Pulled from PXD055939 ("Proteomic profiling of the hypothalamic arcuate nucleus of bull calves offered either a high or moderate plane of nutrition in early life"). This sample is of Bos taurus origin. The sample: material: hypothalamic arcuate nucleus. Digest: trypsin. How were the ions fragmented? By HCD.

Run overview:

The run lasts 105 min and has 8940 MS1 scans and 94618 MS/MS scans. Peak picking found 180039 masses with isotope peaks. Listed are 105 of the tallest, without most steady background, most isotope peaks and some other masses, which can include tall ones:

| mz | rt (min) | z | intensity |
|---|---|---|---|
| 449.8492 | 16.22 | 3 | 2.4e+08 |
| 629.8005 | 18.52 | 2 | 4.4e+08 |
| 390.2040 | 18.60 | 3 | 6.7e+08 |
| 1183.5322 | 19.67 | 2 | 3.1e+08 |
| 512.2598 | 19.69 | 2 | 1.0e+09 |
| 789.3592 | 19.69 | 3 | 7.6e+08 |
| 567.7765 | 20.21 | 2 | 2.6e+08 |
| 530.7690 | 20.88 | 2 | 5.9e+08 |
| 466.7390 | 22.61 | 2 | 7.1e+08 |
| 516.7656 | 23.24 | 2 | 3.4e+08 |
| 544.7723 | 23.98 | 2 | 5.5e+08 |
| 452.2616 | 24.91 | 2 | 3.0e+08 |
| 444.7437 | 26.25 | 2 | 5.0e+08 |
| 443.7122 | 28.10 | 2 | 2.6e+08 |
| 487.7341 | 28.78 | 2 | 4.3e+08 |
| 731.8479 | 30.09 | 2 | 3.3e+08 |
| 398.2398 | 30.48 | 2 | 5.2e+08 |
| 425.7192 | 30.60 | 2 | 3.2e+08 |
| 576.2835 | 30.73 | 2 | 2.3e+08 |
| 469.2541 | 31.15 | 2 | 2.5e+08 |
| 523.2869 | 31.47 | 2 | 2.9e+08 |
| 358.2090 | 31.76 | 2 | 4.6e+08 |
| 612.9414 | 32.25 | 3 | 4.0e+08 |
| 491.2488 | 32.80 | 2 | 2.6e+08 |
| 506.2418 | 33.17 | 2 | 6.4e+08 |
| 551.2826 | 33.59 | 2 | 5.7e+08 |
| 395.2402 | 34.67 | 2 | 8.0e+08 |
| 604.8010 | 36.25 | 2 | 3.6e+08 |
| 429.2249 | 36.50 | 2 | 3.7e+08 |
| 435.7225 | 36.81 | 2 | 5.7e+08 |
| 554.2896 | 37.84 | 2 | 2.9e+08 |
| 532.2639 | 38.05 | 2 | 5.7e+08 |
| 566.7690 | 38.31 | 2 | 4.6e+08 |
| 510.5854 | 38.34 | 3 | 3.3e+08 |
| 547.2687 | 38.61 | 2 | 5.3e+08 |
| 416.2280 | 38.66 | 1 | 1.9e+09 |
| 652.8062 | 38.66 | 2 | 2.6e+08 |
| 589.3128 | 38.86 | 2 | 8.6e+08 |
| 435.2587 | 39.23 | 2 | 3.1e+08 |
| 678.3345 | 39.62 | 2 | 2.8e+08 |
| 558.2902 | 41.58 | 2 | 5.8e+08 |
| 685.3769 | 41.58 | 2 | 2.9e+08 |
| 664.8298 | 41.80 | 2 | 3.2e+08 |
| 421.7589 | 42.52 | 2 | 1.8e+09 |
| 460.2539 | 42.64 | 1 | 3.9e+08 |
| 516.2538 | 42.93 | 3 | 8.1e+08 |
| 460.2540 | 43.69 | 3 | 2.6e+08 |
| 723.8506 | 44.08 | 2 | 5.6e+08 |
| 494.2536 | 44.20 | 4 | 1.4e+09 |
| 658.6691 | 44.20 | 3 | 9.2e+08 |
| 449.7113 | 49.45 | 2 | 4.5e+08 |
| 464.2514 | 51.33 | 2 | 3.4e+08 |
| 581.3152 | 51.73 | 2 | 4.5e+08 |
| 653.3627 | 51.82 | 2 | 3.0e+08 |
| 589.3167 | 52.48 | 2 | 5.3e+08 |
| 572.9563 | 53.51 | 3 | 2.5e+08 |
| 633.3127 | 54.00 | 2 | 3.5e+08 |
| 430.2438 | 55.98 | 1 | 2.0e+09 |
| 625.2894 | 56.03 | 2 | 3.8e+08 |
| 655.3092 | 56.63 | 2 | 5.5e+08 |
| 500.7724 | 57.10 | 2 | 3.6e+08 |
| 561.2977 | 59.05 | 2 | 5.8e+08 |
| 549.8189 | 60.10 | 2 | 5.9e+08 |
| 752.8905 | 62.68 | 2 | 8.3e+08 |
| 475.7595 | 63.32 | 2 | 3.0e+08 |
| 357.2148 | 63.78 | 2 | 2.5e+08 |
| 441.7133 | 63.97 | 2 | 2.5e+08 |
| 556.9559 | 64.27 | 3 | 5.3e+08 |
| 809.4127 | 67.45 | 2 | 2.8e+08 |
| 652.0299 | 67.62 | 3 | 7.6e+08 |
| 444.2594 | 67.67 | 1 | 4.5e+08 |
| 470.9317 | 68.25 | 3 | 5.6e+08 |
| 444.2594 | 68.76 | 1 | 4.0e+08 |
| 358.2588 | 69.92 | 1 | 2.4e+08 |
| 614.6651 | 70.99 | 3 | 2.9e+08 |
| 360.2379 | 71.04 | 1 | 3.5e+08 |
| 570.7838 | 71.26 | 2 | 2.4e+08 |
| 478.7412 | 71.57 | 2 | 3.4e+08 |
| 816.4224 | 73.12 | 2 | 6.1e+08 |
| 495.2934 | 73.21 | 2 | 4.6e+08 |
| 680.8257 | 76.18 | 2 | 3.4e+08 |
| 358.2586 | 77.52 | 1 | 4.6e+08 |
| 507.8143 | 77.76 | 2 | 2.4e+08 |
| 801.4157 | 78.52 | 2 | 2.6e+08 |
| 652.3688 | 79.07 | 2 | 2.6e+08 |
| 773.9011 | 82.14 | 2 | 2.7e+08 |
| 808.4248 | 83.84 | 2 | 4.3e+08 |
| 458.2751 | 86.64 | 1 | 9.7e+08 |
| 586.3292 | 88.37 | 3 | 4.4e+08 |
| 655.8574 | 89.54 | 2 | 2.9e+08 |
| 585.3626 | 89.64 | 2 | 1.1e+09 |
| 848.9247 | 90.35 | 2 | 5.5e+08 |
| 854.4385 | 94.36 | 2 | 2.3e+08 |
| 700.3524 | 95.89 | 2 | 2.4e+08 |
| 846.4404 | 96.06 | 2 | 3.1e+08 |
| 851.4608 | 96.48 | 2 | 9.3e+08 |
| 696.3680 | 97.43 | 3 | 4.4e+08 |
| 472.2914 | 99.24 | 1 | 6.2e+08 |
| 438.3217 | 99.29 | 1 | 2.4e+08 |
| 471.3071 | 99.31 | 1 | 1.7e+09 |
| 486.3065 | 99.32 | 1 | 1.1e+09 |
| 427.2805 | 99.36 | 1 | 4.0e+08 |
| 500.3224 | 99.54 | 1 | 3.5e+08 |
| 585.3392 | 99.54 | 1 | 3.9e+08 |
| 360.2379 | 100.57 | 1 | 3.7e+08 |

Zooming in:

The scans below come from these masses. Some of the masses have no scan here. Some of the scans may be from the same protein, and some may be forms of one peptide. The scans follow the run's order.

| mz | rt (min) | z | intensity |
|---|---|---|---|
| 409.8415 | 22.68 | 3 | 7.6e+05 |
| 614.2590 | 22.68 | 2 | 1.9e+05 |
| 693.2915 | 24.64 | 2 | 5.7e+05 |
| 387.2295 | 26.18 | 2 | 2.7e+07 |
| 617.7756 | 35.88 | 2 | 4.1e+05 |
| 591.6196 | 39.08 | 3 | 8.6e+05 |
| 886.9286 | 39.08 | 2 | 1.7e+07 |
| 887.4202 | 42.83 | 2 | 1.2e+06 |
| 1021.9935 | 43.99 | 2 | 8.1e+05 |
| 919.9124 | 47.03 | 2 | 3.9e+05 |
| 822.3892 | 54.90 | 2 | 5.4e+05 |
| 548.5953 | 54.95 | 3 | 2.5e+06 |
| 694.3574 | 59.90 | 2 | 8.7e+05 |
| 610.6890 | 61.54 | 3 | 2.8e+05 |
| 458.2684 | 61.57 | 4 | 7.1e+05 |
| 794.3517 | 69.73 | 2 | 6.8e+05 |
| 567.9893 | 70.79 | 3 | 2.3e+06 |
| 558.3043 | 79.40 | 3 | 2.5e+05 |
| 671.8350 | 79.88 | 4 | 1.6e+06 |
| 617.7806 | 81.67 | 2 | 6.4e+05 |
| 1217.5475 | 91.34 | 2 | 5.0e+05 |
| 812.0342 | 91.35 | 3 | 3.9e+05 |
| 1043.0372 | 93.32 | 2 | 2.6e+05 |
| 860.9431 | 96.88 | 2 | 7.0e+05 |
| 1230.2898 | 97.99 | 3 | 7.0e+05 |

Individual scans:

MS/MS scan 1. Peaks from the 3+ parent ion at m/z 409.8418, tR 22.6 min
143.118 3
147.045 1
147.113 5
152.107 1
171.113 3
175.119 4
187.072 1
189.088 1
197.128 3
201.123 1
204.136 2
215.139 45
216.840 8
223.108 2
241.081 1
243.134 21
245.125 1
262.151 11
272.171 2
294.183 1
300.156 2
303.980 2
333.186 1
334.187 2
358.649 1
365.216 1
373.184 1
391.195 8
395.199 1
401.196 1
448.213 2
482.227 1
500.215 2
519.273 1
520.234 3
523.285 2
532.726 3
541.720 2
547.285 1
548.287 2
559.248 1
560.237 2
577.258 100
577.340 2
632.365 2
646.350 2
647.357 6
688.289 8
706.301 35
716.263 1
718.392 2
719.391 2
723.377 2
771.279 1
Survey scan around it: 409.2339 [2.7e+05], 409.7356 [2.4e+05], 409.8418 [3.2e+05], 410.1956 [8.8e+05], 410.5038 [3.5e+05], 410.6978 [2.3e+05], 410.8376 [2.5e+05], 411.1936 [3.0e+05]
Peak annotations: {"y1": 147.113, "y2": 294.183, "y3": 365.216, "y5": 523.285, "y5++": 262.151, "y7++": 395.199, "y9++": 532.726}
Candidate: YC[Carbamidomethyl]DHESAAFK, 90%

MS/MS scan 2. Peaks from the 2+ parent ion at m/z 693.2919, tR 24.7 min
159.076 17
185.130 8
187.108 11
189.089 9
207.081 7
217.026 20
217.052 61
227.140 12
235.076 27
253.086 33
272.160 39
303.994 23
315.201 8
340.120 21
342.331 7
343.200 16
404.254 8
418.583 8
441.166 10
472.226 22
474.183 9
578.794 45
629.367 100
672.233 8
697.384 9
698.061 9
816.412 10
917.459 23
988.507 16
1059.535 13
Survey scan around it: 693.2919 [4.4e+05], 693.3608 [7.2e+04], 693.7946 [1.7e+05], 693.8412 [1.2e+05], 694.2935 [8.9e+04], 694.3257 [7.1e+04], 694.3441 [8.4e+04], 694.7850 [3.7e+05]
Peak annotations: {"y2": 253.086, "y3": 340.120, "y4": 441.166, "b2": 159.076, "b3": 272.160, "b4": 343.200, "y2-CH4SO": 189.089, "y2-H2O": 235.076, "a4": 315.201, "int TEDQ": 474.183}
Candidate: SALATEDQETSM[Oxidation]S, 99%

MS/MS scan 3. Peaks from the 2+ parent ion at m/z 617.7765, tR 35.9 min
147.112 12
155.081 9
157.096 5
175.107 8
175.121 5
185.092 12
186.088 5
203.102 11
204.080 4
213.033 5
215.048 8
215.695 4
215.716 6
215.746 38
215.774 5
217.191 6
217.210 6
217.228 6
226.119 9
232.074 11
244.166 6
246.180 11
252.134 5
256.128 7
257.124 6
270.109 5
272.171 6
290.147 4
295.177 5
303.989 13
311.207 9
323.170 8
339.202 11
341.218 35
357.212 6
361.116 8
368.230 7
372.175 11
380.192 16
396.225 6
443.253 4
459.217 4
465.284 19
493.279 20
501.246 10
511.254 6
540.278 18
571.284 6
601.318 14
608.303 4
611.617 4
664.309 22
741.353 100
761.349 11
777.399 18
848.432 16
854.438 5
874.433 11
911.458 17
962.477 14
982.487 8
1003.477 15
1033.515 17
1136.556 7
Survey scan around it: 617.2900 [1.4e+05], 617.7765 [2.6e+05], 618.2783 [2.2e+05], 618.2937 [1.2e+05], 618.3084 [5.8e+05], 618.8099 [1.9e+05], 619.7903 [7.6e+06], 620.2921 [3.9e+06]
Peak annotations: {"y1": 147.112, "y2": 246.180, "y5": 601.318, "y6": 761.349, "y7": 874.433, "y8": 1003.477, "b2": 232.074, "b3": 361.116, "y3-H2O": 357.212, "y6-H2O++": 372.175, "a2": 204.080}
Candidate: AC[Carbamidomethyl]ELC[Carbamidomethyl]PEEVK, 99%
Likely interfering peptide: TTANAIYC[Carbamidomethyl]PPK (2+), giving b2 203.102, y2 244.166, y3 341.218, b5 459.217, y4 501.246, y5 664.309, y6 777.399, y7 848.432, y8 962.477, y9 1033.515

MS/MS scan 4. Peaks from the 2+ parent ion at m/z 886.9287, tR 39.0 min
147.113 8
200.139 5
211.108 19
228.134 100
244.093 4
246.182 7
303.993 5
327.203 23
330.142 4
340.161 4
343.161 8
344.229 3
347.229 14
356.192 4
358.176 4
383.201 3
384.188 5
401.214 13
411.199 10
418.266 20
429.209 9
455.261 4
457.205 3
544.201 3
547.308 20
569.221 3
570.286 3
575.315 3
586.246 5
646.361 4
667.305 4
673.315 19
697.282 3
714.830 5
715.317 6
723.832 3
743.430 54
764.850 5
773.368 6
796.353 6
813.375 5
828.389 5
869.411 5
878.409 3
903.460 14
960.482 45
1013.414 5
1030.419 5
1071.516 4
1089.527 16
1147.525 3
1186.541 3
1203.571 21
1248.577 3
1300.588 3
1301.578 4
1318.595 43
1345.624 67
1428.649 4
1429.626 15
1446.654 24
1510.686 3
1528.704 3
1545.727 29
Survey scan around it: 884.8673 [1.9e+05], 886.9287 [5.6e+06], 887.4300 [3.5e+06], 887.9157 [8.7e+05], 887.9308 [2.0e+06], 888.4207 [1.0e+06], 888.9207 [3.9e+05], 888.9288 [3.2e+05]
Peak annotations: {"y1": 147.113, "y2": 246.182, "y3": 347.229, "y4": 418.266, "y5": 547.308, "y7": 743.430, "y8": 903.460, "y9": 960.482, "y10": 1089.527, "y11": 1203.571, "y12": 1318.595, "y13": 1446.654, "y13++": 723.832, "y14": 1545.727, "y14++": 773.368, "b2": 228.134, "b3": 327.203, "b4": 455.261, "b5": 570.286, "b7": 813.375, "b9": 1030.419, "y10-H2O": 1071.516, "y11-NH3": 1186.541, "y12-H2O": 1300.588, "y12-NH3": 1301.578, "y13-H2O": 1428.649, "y13-NH3": 1429.626, "y13-H2O++": 714.830, "y13-NH3++": 715.317, "y14-NH3": 1528.704, "y14-NH3++": 764.850, "y15-H2O++": 828.389, "b2-NH3": 211.108, "b6-NH3": 667.305, "b7-NH3": 796.353, "a2": 200.139, "prec-NH3++": 878.409, "int QD": 244.093, "int VQD": 343.161, "int QVQ": 356.192, "int VQDN": 457.205}
Candidate: VQVQDNEGC[Carbamidomethyl]PVEATVK, 99%

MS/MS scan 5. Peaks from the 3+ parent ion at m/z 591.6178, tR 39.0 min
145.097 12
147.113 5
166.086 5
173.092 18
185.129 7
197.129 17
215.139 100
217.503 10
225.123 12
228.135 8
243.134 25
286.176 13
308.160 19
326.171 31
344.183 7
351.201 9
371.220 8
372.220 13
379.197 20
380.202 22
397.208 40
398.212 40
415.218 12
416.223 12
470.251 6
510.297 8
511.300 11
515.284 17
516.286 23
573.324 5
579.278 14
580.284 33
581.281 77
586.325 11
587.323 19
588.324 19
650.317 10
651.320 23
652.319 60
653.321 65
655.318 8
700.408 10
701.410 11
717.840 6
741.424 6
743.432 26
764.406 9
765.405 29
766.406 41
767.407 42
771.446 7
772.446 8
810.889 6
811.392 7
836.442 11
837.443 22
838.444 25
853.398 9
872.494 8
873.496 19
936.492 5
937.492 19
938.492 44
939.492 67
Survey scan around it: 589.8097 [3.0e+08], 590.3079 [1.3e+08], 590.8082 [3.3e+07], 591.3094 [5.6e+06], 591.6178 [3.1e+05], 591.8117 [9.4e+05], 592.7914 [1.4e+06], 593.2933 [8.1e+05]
The same neutral mass as scan 4, in a different charge state and at about the same time. Shared peaks include scan 4's b2, y1 and y7.
Peak annotations: {"y1": 147.113, "y7": 743.432, "y7++": 372.220, "b2": 228.135}
Candidate: VQVQDNEGC[Carbamidomethyl]PVEATVK, 60%

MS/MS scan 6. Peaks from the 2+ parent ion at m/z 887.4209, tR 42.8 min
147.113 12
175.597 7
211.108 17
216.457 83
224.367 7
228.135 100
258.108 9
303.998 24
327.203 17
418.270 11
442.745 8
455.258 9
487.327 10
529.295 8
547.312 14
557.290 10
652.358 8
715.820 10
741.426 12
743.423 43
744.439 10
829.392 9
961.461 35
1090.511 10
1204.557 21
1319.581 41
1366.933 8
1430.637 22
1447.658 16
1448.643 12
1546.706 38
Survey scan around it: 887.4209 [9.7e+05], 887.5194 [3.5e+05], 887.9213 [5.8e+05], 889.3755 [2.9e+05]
Peak annotations: -
Candidate: unknown

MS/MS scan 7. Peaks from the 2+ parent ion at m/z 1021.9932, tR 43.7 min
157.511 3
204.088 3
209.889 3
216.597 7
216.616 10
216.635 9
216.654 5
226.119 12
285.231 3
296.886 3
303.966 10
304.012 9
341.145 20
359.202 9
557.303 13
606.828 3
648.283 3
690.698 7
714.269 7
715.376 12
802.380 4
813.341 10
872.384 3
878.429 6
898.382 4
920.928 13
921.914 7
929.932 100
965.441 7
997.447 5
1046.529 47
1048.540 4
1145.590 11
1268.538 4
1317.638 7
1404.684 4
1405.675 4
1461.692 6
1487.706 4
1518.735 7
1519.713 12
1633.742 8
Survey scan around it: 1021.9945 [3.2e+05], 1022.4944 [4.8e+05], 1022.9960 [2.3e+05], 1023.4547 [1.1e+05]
Peak annotations: {"y3": 359.202, "y5": 557.303, "y7": 715.376, "y8": 878.429, "y10": 1046.529, "y11": 1145.590, "y13": 1317.638, "y14": 1404.684, "y15": 1461.692, "y16": 1518.735, "y17": 1633.742, "y19++": 929.932, "y20++": 965.441, "b10": 898.382, "b11": 997.447, "y18-H2O++": 872.384, "y19-H2O++": 920.928, "int PQ": 226.119, "int PQN[Deamidated]": 341.145, "y14 iso1": 1405.675}
Candidate: LAPQN[Deamidated]GGSGDVPAYGTPTPSR, 95%

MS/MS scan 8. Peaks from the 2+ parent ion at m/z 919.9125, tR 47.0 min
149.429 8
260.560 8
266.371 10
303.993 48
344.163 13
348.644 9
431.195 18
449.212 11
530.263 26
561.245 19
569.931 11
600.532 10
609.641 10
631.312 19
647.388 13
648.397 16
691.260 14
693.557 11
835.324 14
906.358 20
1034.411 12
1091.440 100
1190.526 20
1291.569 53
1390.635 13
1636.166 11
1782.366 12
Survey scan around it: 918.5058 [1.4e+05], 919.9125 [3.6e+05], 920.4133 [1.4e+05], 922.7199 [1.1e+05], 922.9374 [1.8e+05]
Peak annotations: {"y7": 835.324, "y8": 906.358, "y9": 1034.411, "y10": 1091.440, "y11": 1190.526, "y12": 1291.569, "y13": 1390.635, "b4": 449.212, "b4-H2O": 431.195, "b5-H2O": 530.263, "b6-H2O": 631.312}
Candidate: SPYTVTVGQAC[Carbamidomethyl]N[Deamidated]PGAC[Carbamidomethyl]R, 75%

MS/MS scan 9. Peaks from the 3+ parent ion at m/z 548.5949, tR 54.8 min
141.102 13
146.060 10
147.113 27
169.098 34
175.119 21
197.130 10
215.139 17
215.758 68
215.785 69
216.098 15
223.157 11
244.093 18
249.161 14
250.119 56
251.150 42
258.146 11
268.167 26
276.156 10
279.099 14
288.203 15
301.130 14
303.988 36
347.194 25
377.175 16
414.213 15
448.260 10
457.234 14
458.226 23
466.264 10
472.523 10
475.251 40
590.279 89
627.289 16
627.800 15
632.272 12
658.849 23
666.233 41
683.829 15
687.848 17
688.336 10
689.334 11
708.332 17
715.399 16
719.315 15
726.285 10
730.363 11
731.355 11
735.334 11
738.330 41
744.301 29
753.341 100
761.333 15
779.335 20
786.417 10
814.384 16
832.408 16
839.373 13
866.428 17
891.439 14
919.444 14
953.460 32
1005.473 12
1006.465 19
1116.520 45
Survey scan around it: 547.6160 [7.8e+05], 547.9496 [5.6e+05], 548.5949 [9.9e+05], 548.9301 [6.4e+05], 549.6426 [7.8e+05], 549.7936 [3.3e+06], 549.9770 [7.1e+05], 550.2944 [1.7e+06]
Peak annotations: {"y1": 147.113, "y2": 276.156, "y3": 347.194, "y4": 475.251, "y5": 590.279, "y6": 753.341, "y6++": 377.175, "y7": 866.428, "y8": 953.460, "y9": 1116.520, "y10++": 627.289, "y11++": 683.829, "b7": 891.439, "y2-H2O": 258.146, "y4-NH3": 458.226, "y6-H2O": 735.334, "b6-NH3": 761.333, "a2": 250.119, "int YLH": 414.213}
Candidate: NYLHYSLYDQAEK, 99%

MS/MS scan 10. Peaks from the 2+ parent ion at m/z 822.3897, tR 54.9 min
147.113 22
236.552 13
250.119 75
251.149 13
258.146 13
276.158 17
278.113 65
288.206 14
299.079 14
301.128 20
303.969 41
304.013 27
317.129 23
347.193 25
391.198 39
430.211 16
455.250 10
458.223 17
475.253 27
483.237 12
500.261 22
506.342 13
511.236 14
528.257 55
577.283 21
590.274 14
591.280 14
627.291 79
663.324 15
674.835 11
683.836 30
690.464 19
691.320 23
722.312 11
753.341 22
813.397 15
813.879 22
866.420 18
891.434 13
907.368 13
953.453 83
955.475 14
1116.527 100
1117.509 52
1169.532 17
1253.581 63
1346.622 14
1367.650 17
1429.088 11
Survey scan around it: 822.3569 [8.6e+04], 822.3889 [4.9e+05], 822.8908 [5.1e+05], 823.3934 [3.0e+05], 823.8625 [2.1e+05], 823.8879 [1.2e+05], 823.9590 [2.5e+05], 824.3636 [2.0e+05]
The same neutral mass as scan 9, at another charge and at about the same time. The peaks in common include that scan's y4, y5, y6, y7, y8, y9, y10++ and y11++.
Peak annotations: {"y1": 147.113, "y2": 276.158, "y3": 347.193, "y4": 475.253, "y5": 590.274, "y6": 753.341, "y7": 866.420, "y8": 953.453, "y9": 1116.527, "y10": 1253.581, "y10++": 627.291, "y11++": 683.836, "b2": 278.113, "b3": 391.198, "b4": 528.257, "b5": 691.320, "b7": 891.434, "b9": 1169.532, "y2-H2O": 258.146, "y4-NH3": 458.223, "y11-H2O++": 674.835, "b4-NH3": 511.236, "a2": 250.119, "a4": 500.261, "a5": 663.324, "prec-NH3++": 813.879, "int LH": 251.149, "int HY": 301.128}
Candidate: NYLHYSLYDQAEK, 99%

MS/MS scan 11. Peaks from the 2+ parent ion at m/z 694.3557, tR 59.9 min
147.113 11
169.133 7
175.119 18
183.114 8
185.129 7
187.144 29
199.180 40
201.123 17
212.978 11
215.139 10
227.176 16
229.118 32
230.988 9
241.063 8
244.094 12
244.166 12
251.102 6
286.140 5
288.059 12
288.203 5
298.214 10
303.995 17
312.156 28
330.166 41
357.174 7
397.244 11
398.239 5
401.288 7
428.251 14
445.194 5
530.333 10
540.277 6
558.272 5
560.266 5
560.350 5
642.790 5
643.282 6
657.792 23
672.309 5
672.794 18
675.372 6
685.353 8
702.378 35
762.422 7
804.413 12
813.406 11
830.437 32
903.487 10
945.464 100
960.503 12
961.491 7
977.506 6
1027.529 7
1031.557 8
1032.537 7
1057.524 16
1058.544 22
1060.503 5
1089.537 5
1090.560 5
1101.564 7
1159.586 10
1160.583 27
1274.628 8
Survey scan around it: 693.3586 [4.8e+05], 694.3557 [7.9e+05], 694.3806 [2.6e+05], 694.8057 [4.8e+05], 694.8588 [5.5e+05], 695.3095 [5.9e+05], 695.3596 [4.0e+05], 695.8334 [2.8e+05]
Peak annotations: {"y1": 175.119, "y2": 288.203, "y3": 401.288, "y4": 530.333, "y6": 702.378, "y7": 830.437, "y8": 945.464, "y9": 1058.544, "y10": 1159.586, "y11": 1274.628, "b2": 229.118, "b3": 330.166, "b5": 558.272, "y7-NH3": 813.406, "b3-H2O": 312.156, "a2": 201.123, "prec-H2O++": 685.353, "int TI-CO": 187.144, "int TI": 215.139, "int DQ": 244.094, "int IDQ": 357.174, "int DTID": 445.194}
Candidate: LDTIDQGDELIR, 99%
Likely interfering peptide: LIAEEGVDSLNVK (2+), giving y1 147.113, b2 227.176, b3 298.214, y6 675.372, y9 960.503, b10 1027.529, y10 1089.537, y11 1160.583

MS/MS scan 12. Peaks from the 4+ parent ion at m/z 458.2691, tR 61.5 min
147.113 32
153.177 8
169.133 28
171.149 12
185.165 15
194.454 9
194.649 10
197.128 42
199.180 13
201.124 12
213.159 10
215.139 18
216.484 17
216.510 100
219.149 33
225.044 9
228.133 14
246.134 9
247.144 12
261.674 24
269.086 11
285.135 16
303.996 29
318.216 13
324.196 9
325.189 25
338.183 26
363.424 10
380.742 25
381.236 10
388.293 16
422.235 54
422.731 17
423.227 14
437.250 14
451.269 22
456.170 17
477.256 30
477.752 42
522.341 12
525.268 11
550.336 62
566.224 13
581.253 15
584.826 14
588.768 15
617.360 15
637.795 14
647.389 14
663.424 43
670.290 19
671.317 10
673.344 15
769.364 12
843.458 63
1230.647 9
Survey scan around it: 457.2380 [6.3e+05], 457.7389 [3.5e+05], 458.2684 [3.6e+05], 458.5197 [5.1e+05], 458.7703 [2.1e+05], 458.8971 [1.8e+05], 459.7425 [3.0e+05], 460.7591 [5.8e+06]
Peak annotations: {"y1": 147.113, "y3": 388.293, "y3++": 194.649, "y5": 617.360, "y7": 843.458, "y7++": 422.235, "b2": 201.124, "b3": 338.183, "b4": 451.269, "b5": 550.336, "b6": 663.424, "b7++": 380.742, "y8-H2O++": 477.256, "y8-NH3++": 477.752, "a5": 522.341, "int PVQ": 325.189, "int SHLV": 437.250, "int PEND": 456.170}
Candidate: ISHLVLPVQPENDLKK, 99%

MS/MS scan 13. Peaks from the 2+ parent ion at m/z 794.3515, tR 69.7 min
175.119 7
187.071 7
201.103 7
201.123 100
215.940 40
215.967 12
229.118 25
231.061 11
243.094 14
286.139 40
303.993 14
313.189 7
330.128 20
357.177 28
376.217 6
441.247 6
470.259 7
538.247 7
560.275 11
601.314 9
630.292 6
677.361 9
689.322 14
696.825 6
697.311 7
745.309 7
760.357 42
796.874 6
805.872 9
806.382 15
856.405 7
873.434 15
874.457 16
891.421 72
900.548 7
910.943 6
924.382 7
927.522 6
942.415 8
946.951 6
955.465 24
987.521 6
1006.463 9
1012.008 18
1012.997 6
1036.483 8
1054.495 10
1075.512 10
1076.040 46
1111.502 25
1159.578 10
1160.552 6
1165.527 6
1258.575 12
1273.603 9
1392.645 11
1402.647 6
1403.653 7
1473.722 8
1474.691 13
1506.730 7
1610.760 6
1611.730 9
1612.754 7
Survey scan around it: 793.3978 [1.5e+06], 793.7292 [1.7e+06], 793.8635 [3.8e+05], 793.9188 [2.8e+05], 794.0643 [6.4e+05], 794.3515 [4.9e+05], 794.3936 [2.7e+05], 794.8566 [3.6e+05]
Peak annotations: {"y4": 538.247, "y7": 891.421, "y8": 1054.495, "y9": 1111.502, "y10": 1258.575, "b2": 231.061, "b3": 330.128, "y8-H2O": 1036.483}
Candidate: DDVFGYPQQFEDK, 99%

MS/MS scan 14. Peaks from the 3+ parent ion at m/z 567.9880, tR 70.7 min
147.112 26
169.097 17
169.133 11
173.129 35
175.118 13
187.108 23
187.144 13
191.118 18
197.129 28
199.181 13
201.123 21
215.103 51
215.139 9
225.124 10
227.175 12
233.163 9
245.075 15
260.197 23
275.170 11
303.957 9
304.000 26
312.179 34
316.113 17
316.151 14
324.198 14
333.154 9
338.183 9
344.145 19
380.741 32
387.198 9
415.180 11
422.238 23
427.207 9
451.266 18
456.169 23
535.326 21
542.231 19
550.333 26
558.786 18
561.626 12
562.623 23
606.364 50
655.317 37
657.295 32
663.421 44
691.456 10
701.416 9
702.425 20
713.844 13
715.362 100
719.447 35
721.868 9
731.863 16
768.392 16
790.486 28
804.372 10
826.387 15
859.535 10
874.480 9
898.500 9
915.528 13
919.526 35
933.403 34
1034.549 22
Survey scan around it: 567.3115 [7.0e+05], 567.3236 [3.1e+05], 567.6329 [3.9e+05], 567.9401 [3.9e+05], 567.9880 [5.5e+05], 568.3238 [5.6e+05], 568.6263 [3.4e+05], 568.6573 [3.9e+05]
Compared with scan 12, the neutral mass is about 128.11 Da lighter. Recurring here: scan 12's b2, b3, b4, b5, b6, b7++ and y1. Shifted by that mass: that scan's y7 to 715.362 (y6 here).
Peak annotations: {"y1": 147.112, "y2": 260.197, "y6": 715.362, "b2": 201.123, "b3": 338.183, "b4": 451.266, "b5": 550.333, "b6": 663.421, "b7++": 380.741, "b8": 859.535, "y7-NH3": 826.387, "a2": 173.129, "int PVQP": 422.238}
Candidate: ISHLVLPVQPENDLK, 99%

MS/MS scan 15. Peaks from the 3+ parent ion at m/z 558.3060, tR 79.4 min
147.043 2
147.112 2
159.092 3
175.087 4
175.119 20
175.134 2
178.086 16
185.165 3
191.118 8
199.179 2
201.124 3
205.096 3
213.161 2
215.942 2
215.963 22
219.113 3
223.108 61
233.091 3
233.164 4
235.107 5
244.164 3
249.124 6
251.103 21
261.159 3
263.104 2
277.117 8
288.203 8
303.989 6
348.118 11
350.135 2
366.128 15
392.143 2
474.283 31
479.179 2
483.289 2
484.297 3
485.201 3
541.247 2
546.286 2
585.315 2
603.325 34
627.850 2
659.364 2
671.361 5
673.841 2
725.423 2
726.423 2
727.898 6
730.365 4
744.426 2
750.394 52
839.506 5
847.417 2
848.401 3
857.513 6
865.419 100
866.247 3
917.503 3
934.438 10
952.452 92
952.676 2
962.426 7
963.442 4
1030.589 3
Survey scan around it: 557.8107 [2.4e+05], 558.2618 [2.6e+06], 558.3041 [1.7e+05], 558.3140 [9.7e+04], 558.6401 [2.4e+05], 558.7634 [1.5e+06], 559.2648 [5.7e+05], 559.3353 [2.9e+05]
Peak annotations: {"y1": 175.119, "y8": 917.503, "y9": 1030.589, "y11++": 627.850, "y12++": 671.361, "y13++": 727.898, "b2": 219.113, "a2": 191.118}
Candidate: AFLSSHLQDLSTVVR, 60%

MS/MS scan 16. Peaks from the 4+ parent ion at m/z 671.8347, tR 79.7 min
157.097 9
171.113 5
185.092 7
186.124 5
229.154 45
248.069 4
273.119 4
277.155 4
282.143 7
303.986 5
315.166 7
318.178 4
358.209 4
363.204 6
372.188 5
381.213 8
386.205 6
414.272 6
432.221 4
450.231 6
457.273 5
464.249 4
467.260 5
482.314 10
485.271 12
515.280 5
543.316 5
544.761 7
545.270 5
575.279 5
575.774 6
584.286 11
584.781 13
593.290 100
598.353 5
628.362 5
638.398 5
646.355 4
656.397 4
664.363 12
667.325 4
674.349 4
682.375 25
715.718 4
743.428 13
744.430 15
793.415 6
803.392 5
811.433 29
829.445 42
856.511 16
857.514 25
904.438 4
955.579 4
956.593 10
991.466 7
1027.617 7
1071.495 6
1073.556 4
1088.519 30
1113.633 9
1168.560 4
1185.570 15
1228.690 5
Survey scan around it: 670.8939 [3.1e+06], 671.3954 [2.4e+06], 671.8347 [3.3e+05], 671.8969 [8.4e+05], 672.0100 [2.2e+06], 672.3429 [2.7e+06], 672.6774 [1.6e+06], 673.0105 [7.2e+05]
Peak annotations: -
Candidate: no confident match

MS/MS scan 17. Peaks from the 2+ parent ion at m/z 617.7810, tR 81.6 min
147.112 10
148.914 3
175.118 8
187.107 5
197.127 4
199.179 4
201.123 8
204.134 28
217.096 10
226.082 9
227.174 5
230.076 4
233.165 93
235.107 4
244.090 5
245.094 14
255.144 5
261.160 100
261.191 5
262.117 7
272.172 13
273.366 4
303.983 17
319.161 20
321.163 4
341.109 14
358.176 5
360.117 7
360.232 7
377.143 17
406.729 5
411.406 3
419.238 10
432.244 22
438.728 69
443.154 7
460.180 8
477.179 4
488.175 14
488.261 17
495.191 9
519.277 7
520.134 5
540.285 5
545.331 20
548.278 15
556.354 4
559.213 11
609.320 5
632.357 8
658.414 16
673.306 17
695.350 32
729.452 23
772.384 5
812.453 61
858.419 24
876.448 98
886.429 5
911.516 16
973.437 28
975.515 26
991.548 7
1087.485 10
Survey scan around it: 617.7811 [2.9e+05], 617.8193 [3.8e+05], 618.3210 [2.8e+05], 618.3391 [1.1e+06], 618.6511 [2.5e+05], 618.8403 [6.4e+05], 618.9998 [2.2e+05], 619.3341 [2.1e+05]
Peak annotations: {"y1": 175.118, "y2": 272.172, "y3": 419.238, "y4": 548.278, "y5": 695.350, "y6": 858.419, "y7": 973.437, "y8": 1087.485, "b2": 262.117, "b3": 377.143, "y2-NH3": 255.144, "b2-NH3": 245.094, "b3-NH3": 360.117}
Candidate: FNDYFEFPR, 99%
Likely interfering peptide: ENDFALIIDGK (2+), giving y1 147.112, y2 204.134, b2 244.090, y3 319.161, y4 432.244, y5 545.331, y6 658.414, y7 729.452, y9 991.548

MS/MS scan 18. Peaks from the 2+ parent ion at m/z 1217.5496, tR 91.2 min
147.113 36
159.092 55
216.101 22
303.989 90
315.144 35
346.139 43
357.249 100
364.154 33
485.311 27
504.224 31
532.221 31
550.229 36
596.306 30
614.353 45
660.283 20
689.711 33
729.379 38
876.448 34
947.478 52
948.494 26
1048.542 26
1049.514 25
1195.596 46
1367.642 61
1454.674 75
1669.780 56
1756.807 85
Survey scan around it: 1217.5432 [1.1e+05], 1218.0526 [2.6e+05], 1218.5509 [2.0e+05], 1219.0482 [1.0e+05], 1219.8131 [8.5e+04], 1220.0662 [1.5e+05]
Peak annotations: {"y1": 147.113, "y3": 357.249, "y4": 485.311, "y5": 614.353, "y6": 729.379, "y7": 876.448, "y8": 947.478, "y9": 1048.542, "y10": 1195.596, "y12": 1367.642, "y13": 1454.674, "y15": 1669.780, "y16": 1756.807, "b3": 364.154, "b4": 550.229, "b3-H2O": 346.139, "b4-H2O": 532.221, "b5-H2O": 660.283, "int WQ": 315.144, "immonium W": 159.092}
Candidate: ESFWQSSQSGDFTAFDEQPLK, 99%

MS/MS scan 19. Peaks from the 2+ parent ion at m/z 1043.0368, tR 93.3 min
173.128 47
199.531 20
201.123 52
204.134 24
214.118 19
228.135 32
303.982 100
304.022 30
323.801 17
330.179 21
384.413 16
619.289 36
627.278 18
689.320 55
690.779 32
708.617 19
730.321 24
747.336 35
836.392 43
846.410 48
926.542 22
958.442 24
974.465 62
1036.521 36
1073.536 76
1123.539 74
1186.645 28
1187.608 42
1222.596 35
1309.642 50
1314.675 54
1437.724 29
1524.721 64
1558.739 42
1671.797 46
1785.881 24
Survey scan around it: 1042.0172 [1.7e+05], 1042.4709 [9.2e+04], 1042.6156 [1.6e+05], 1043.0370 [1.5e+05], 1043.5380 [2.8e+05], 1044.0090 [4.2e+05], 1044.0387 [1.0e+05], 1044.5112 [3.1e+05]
Peak annotations: {"y2": 204.134, "y5": 619.289, "y6": 747.336, "y7": 846.410, "y8": 974.465, "y9": 1073.536, "y12": 1314.675, "y14": 1558.739, "y16": 1785.881, "b2": 201.123, "y6-NH3": 730.321, "a2": 173.128}
Candidate: SIVNLDEGALVQVQNWDGK, 99%

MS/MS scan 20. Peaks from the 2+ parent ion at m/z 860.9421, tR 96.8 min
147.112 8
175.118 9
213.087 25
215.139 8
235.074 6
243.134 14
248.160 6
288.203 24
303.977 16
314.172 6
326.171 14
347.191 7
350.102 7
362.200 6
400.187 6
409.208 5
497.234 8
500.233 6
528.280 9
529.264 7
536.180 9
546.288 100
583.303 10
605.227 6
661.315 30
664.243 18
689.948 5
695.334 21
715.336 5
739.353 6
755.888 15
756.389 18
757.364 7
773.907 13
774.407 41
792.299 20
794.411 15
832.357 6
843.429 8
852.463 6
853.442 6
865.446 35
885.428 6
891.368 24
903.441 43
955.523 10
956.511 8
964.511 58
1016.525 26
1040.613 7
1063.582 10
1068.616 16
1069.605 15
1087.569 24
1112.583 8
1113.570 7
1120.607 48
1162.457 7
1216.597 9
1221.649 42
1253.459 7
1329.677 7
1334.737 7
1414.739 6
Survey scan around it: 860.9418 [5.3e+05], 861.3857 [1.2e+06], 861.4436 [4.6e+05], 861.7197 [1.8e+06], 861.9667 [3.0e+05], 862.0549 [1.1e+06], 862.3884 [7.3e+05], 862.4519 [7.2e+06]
Peak annotations: {"y1": 175.118, "y2": 288.203, "y5": 695.334, "y6": 794.411, "y7": 865.446, "y8": 964.511, "y9": 1063.582, "y10": 1120.607, "y11": 1221.649, "y12": 1334.737, "y14++": 773.907, "b5": 500.233, "b8": 757.364, "b8-H2O": 739.353, "int PDL": 326.171}
Candidate: SSPDLTGVVAVYEDLR, 99%
Likely interfering peptide: M[Oxidation]SDWQGAVDSC[Carbamidomethyl]LEALEIDPSNTK (3+), giving y1 147.112, b2 235.074, y2 248.160, b3 350.102, b4 536.180, y5 546.288, y6 661.315, b5 664.243, b7 792.299, b8 891.368, y8 903.441, y9 1016.525, y10 1087.569, b11 1253.459

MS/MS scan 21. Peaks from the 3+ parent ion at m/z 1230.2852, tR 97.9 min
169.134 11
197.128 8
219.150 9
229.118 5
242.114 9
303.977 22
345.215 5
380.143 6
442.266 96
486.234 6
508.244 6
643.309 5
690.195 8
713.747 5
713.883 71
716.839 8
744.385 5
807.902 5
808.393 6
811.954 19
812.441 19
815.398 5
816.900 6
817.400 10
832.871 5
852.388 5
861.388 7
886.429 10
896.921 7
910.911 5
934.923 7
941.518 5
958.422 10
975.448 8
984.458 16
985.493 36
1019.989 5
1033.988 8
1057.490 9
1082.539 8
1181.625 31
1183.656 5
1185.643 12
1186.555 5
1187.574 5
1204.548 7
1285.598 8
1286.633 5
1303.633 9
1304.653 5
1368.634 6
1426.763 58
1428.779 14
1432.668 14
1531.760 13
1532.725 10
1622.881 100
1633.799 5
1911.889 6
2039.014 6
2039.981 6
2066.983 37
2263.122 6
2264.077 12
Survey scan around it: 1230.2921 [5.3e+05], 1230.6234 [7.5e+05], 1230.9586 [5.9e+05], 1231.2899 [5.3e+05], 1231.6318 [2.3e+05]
Peak annotations: {"y3": 345.215, "y4": 442.266, "y9": 941.518, "y11": 1185.643, "y14": 1426.763, "y14++": 713.883, "y16": 1622.881, "y16++": 811.954, "b7": 815.398, "b10": 1204.548, "b11": 1303.633, "b12": 1432.668, "b12++": 716.839, "b13": 1531.760, "b14++": 816.900, "b17++": 984.458, "b18": 2066.983, "b18++": 1033.988, "b20": 2263.122, "y20-H2O": 2039.014, "b9-H2O": 1057.490, "b10-H2O": 1186.555, "b11-H2O": 1285.598, "b11-H2O++": 643.309, "b14-H2O++": 807.902, "b14-NH3++": 808.393, "b17-H2O++": 975.448, "a2": 219.150, "int VP-CO": 169.134, "int VP": 197.128, "int EV": 229.118, "int PGS": 242.114, "int TYD": 380.143, "int PGSPF": 486.234, "b14++ iso1": 817.400}
Candidate: FVPREEGPYEVEVTYDGVPVPGSPFSLEAVPPTK, 90%

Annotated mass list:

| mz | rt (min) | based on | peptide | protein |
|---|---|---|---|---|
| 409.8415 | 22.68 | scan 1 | YC[Carbamidomethyl]DHESAAFK | TOR1AIP1 |
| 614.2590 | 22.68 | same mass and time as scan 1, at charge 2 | YC[Carbamidomethyl]DHESAAFK | TOR1AIP1 |
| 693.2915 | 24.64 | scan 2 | SALATEDQETSM[Oxidation]S | ATCAY |
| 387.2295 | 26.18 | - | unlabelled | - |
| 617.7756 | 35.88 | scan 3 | AC[Carbamidomethyl]ELC[Carbamidomethyl]PEEVK | USP9X |
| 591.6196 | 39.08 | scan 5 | VQVQDNEGC[Carbamidomethyl]PVEATVK (uncertain) | FLNA, if the peptide is right |
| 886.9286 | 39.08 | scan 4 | VQVQDNEGC[Carbamidomethyl]PVEATVK | FLNA |
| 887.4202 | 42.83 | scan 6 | unlabelled | - |
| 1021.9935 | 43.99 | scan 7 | LAPQN[Deamidated]GGSGDVPAYGTPTPSR | TOR1AIP1 |
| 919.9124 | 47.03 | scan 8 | SPYTVTVGQAC[Carbamidomethyl]N[Deamidated]PGAC[Carbamidomethyl]R (uncertain) | FLNA, if the peptide is right |
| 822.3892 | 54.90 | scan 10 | NYLHYSLYDQAEK | PSMD3 |
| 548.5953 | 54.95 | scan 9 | NYLHYSLYDQAEK | PSMD3 |
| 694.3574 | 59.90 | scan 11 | LDTIDQGDELIR | USP9X |
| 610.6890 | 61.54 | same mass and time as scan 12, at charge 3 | ISHLVLPVQPENDLKK | TOR1AIP1 |
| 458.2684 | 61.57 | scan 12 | ISHLVLPVQPENDLKK | TOR1AIP1 |
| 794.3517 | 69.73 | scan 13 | DDVFGYPQQFEDK | USP9X |
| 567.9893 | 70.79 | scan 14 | ISHLVLPVQPENDLK | TOR1AIP1 |
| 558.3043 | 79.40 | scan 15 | AFLSSHLQDLSTVVR (uncertain) | COL15A1, if the peptide is right |
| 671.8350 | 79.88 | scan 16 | unlabelled | - |
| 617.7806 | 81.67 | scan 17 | FNDYFEFPR | USP9X |
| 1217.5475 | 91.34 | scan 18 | ESFWQSSQSGDFTAFDEQPLK | TOR1AIP1 |
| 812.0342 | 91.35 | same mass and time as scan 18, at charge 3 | ESFWQSSQSGDFTAFDEQPLK | TOR1AIP1 |
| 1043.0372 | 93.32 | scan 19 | SIVNLDEGALVQVQNWDGK | FABP4 |
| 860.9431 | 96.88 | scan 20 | SSPDLTGVVAVYEDLR | TOM1 |
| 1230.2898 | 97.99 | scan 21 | FVPREEGPYEVEVTYDGVPVPGSPFSLEAVPPTK | FLNA |

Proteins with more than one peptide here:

- Scans 1, 7, 12, 14 and 18: 5 peptides of Torsin-1A-interacting protein 1 (TOR1AIP1, F1N4E5). These scans cover residues 32-52, 260-280, 512-521 and 581-596 of its 600 residues.
- Scans 3, 11, 13 and 17: 4 peptides of ubiquitinyl hydrolase 1 (USP9X, G5E630). These scans cover residues 1620-1632, 1817-1825, 1961-1972 and 2475-2484 of its 2575 residues.
- Scans 4 and 21: 2 peptides of Filamin A (FLNA, F1N169). These scans cover residues 709-724 and 1033-1066 of its 2647 residues. Scans 5 and 8 may belong here too.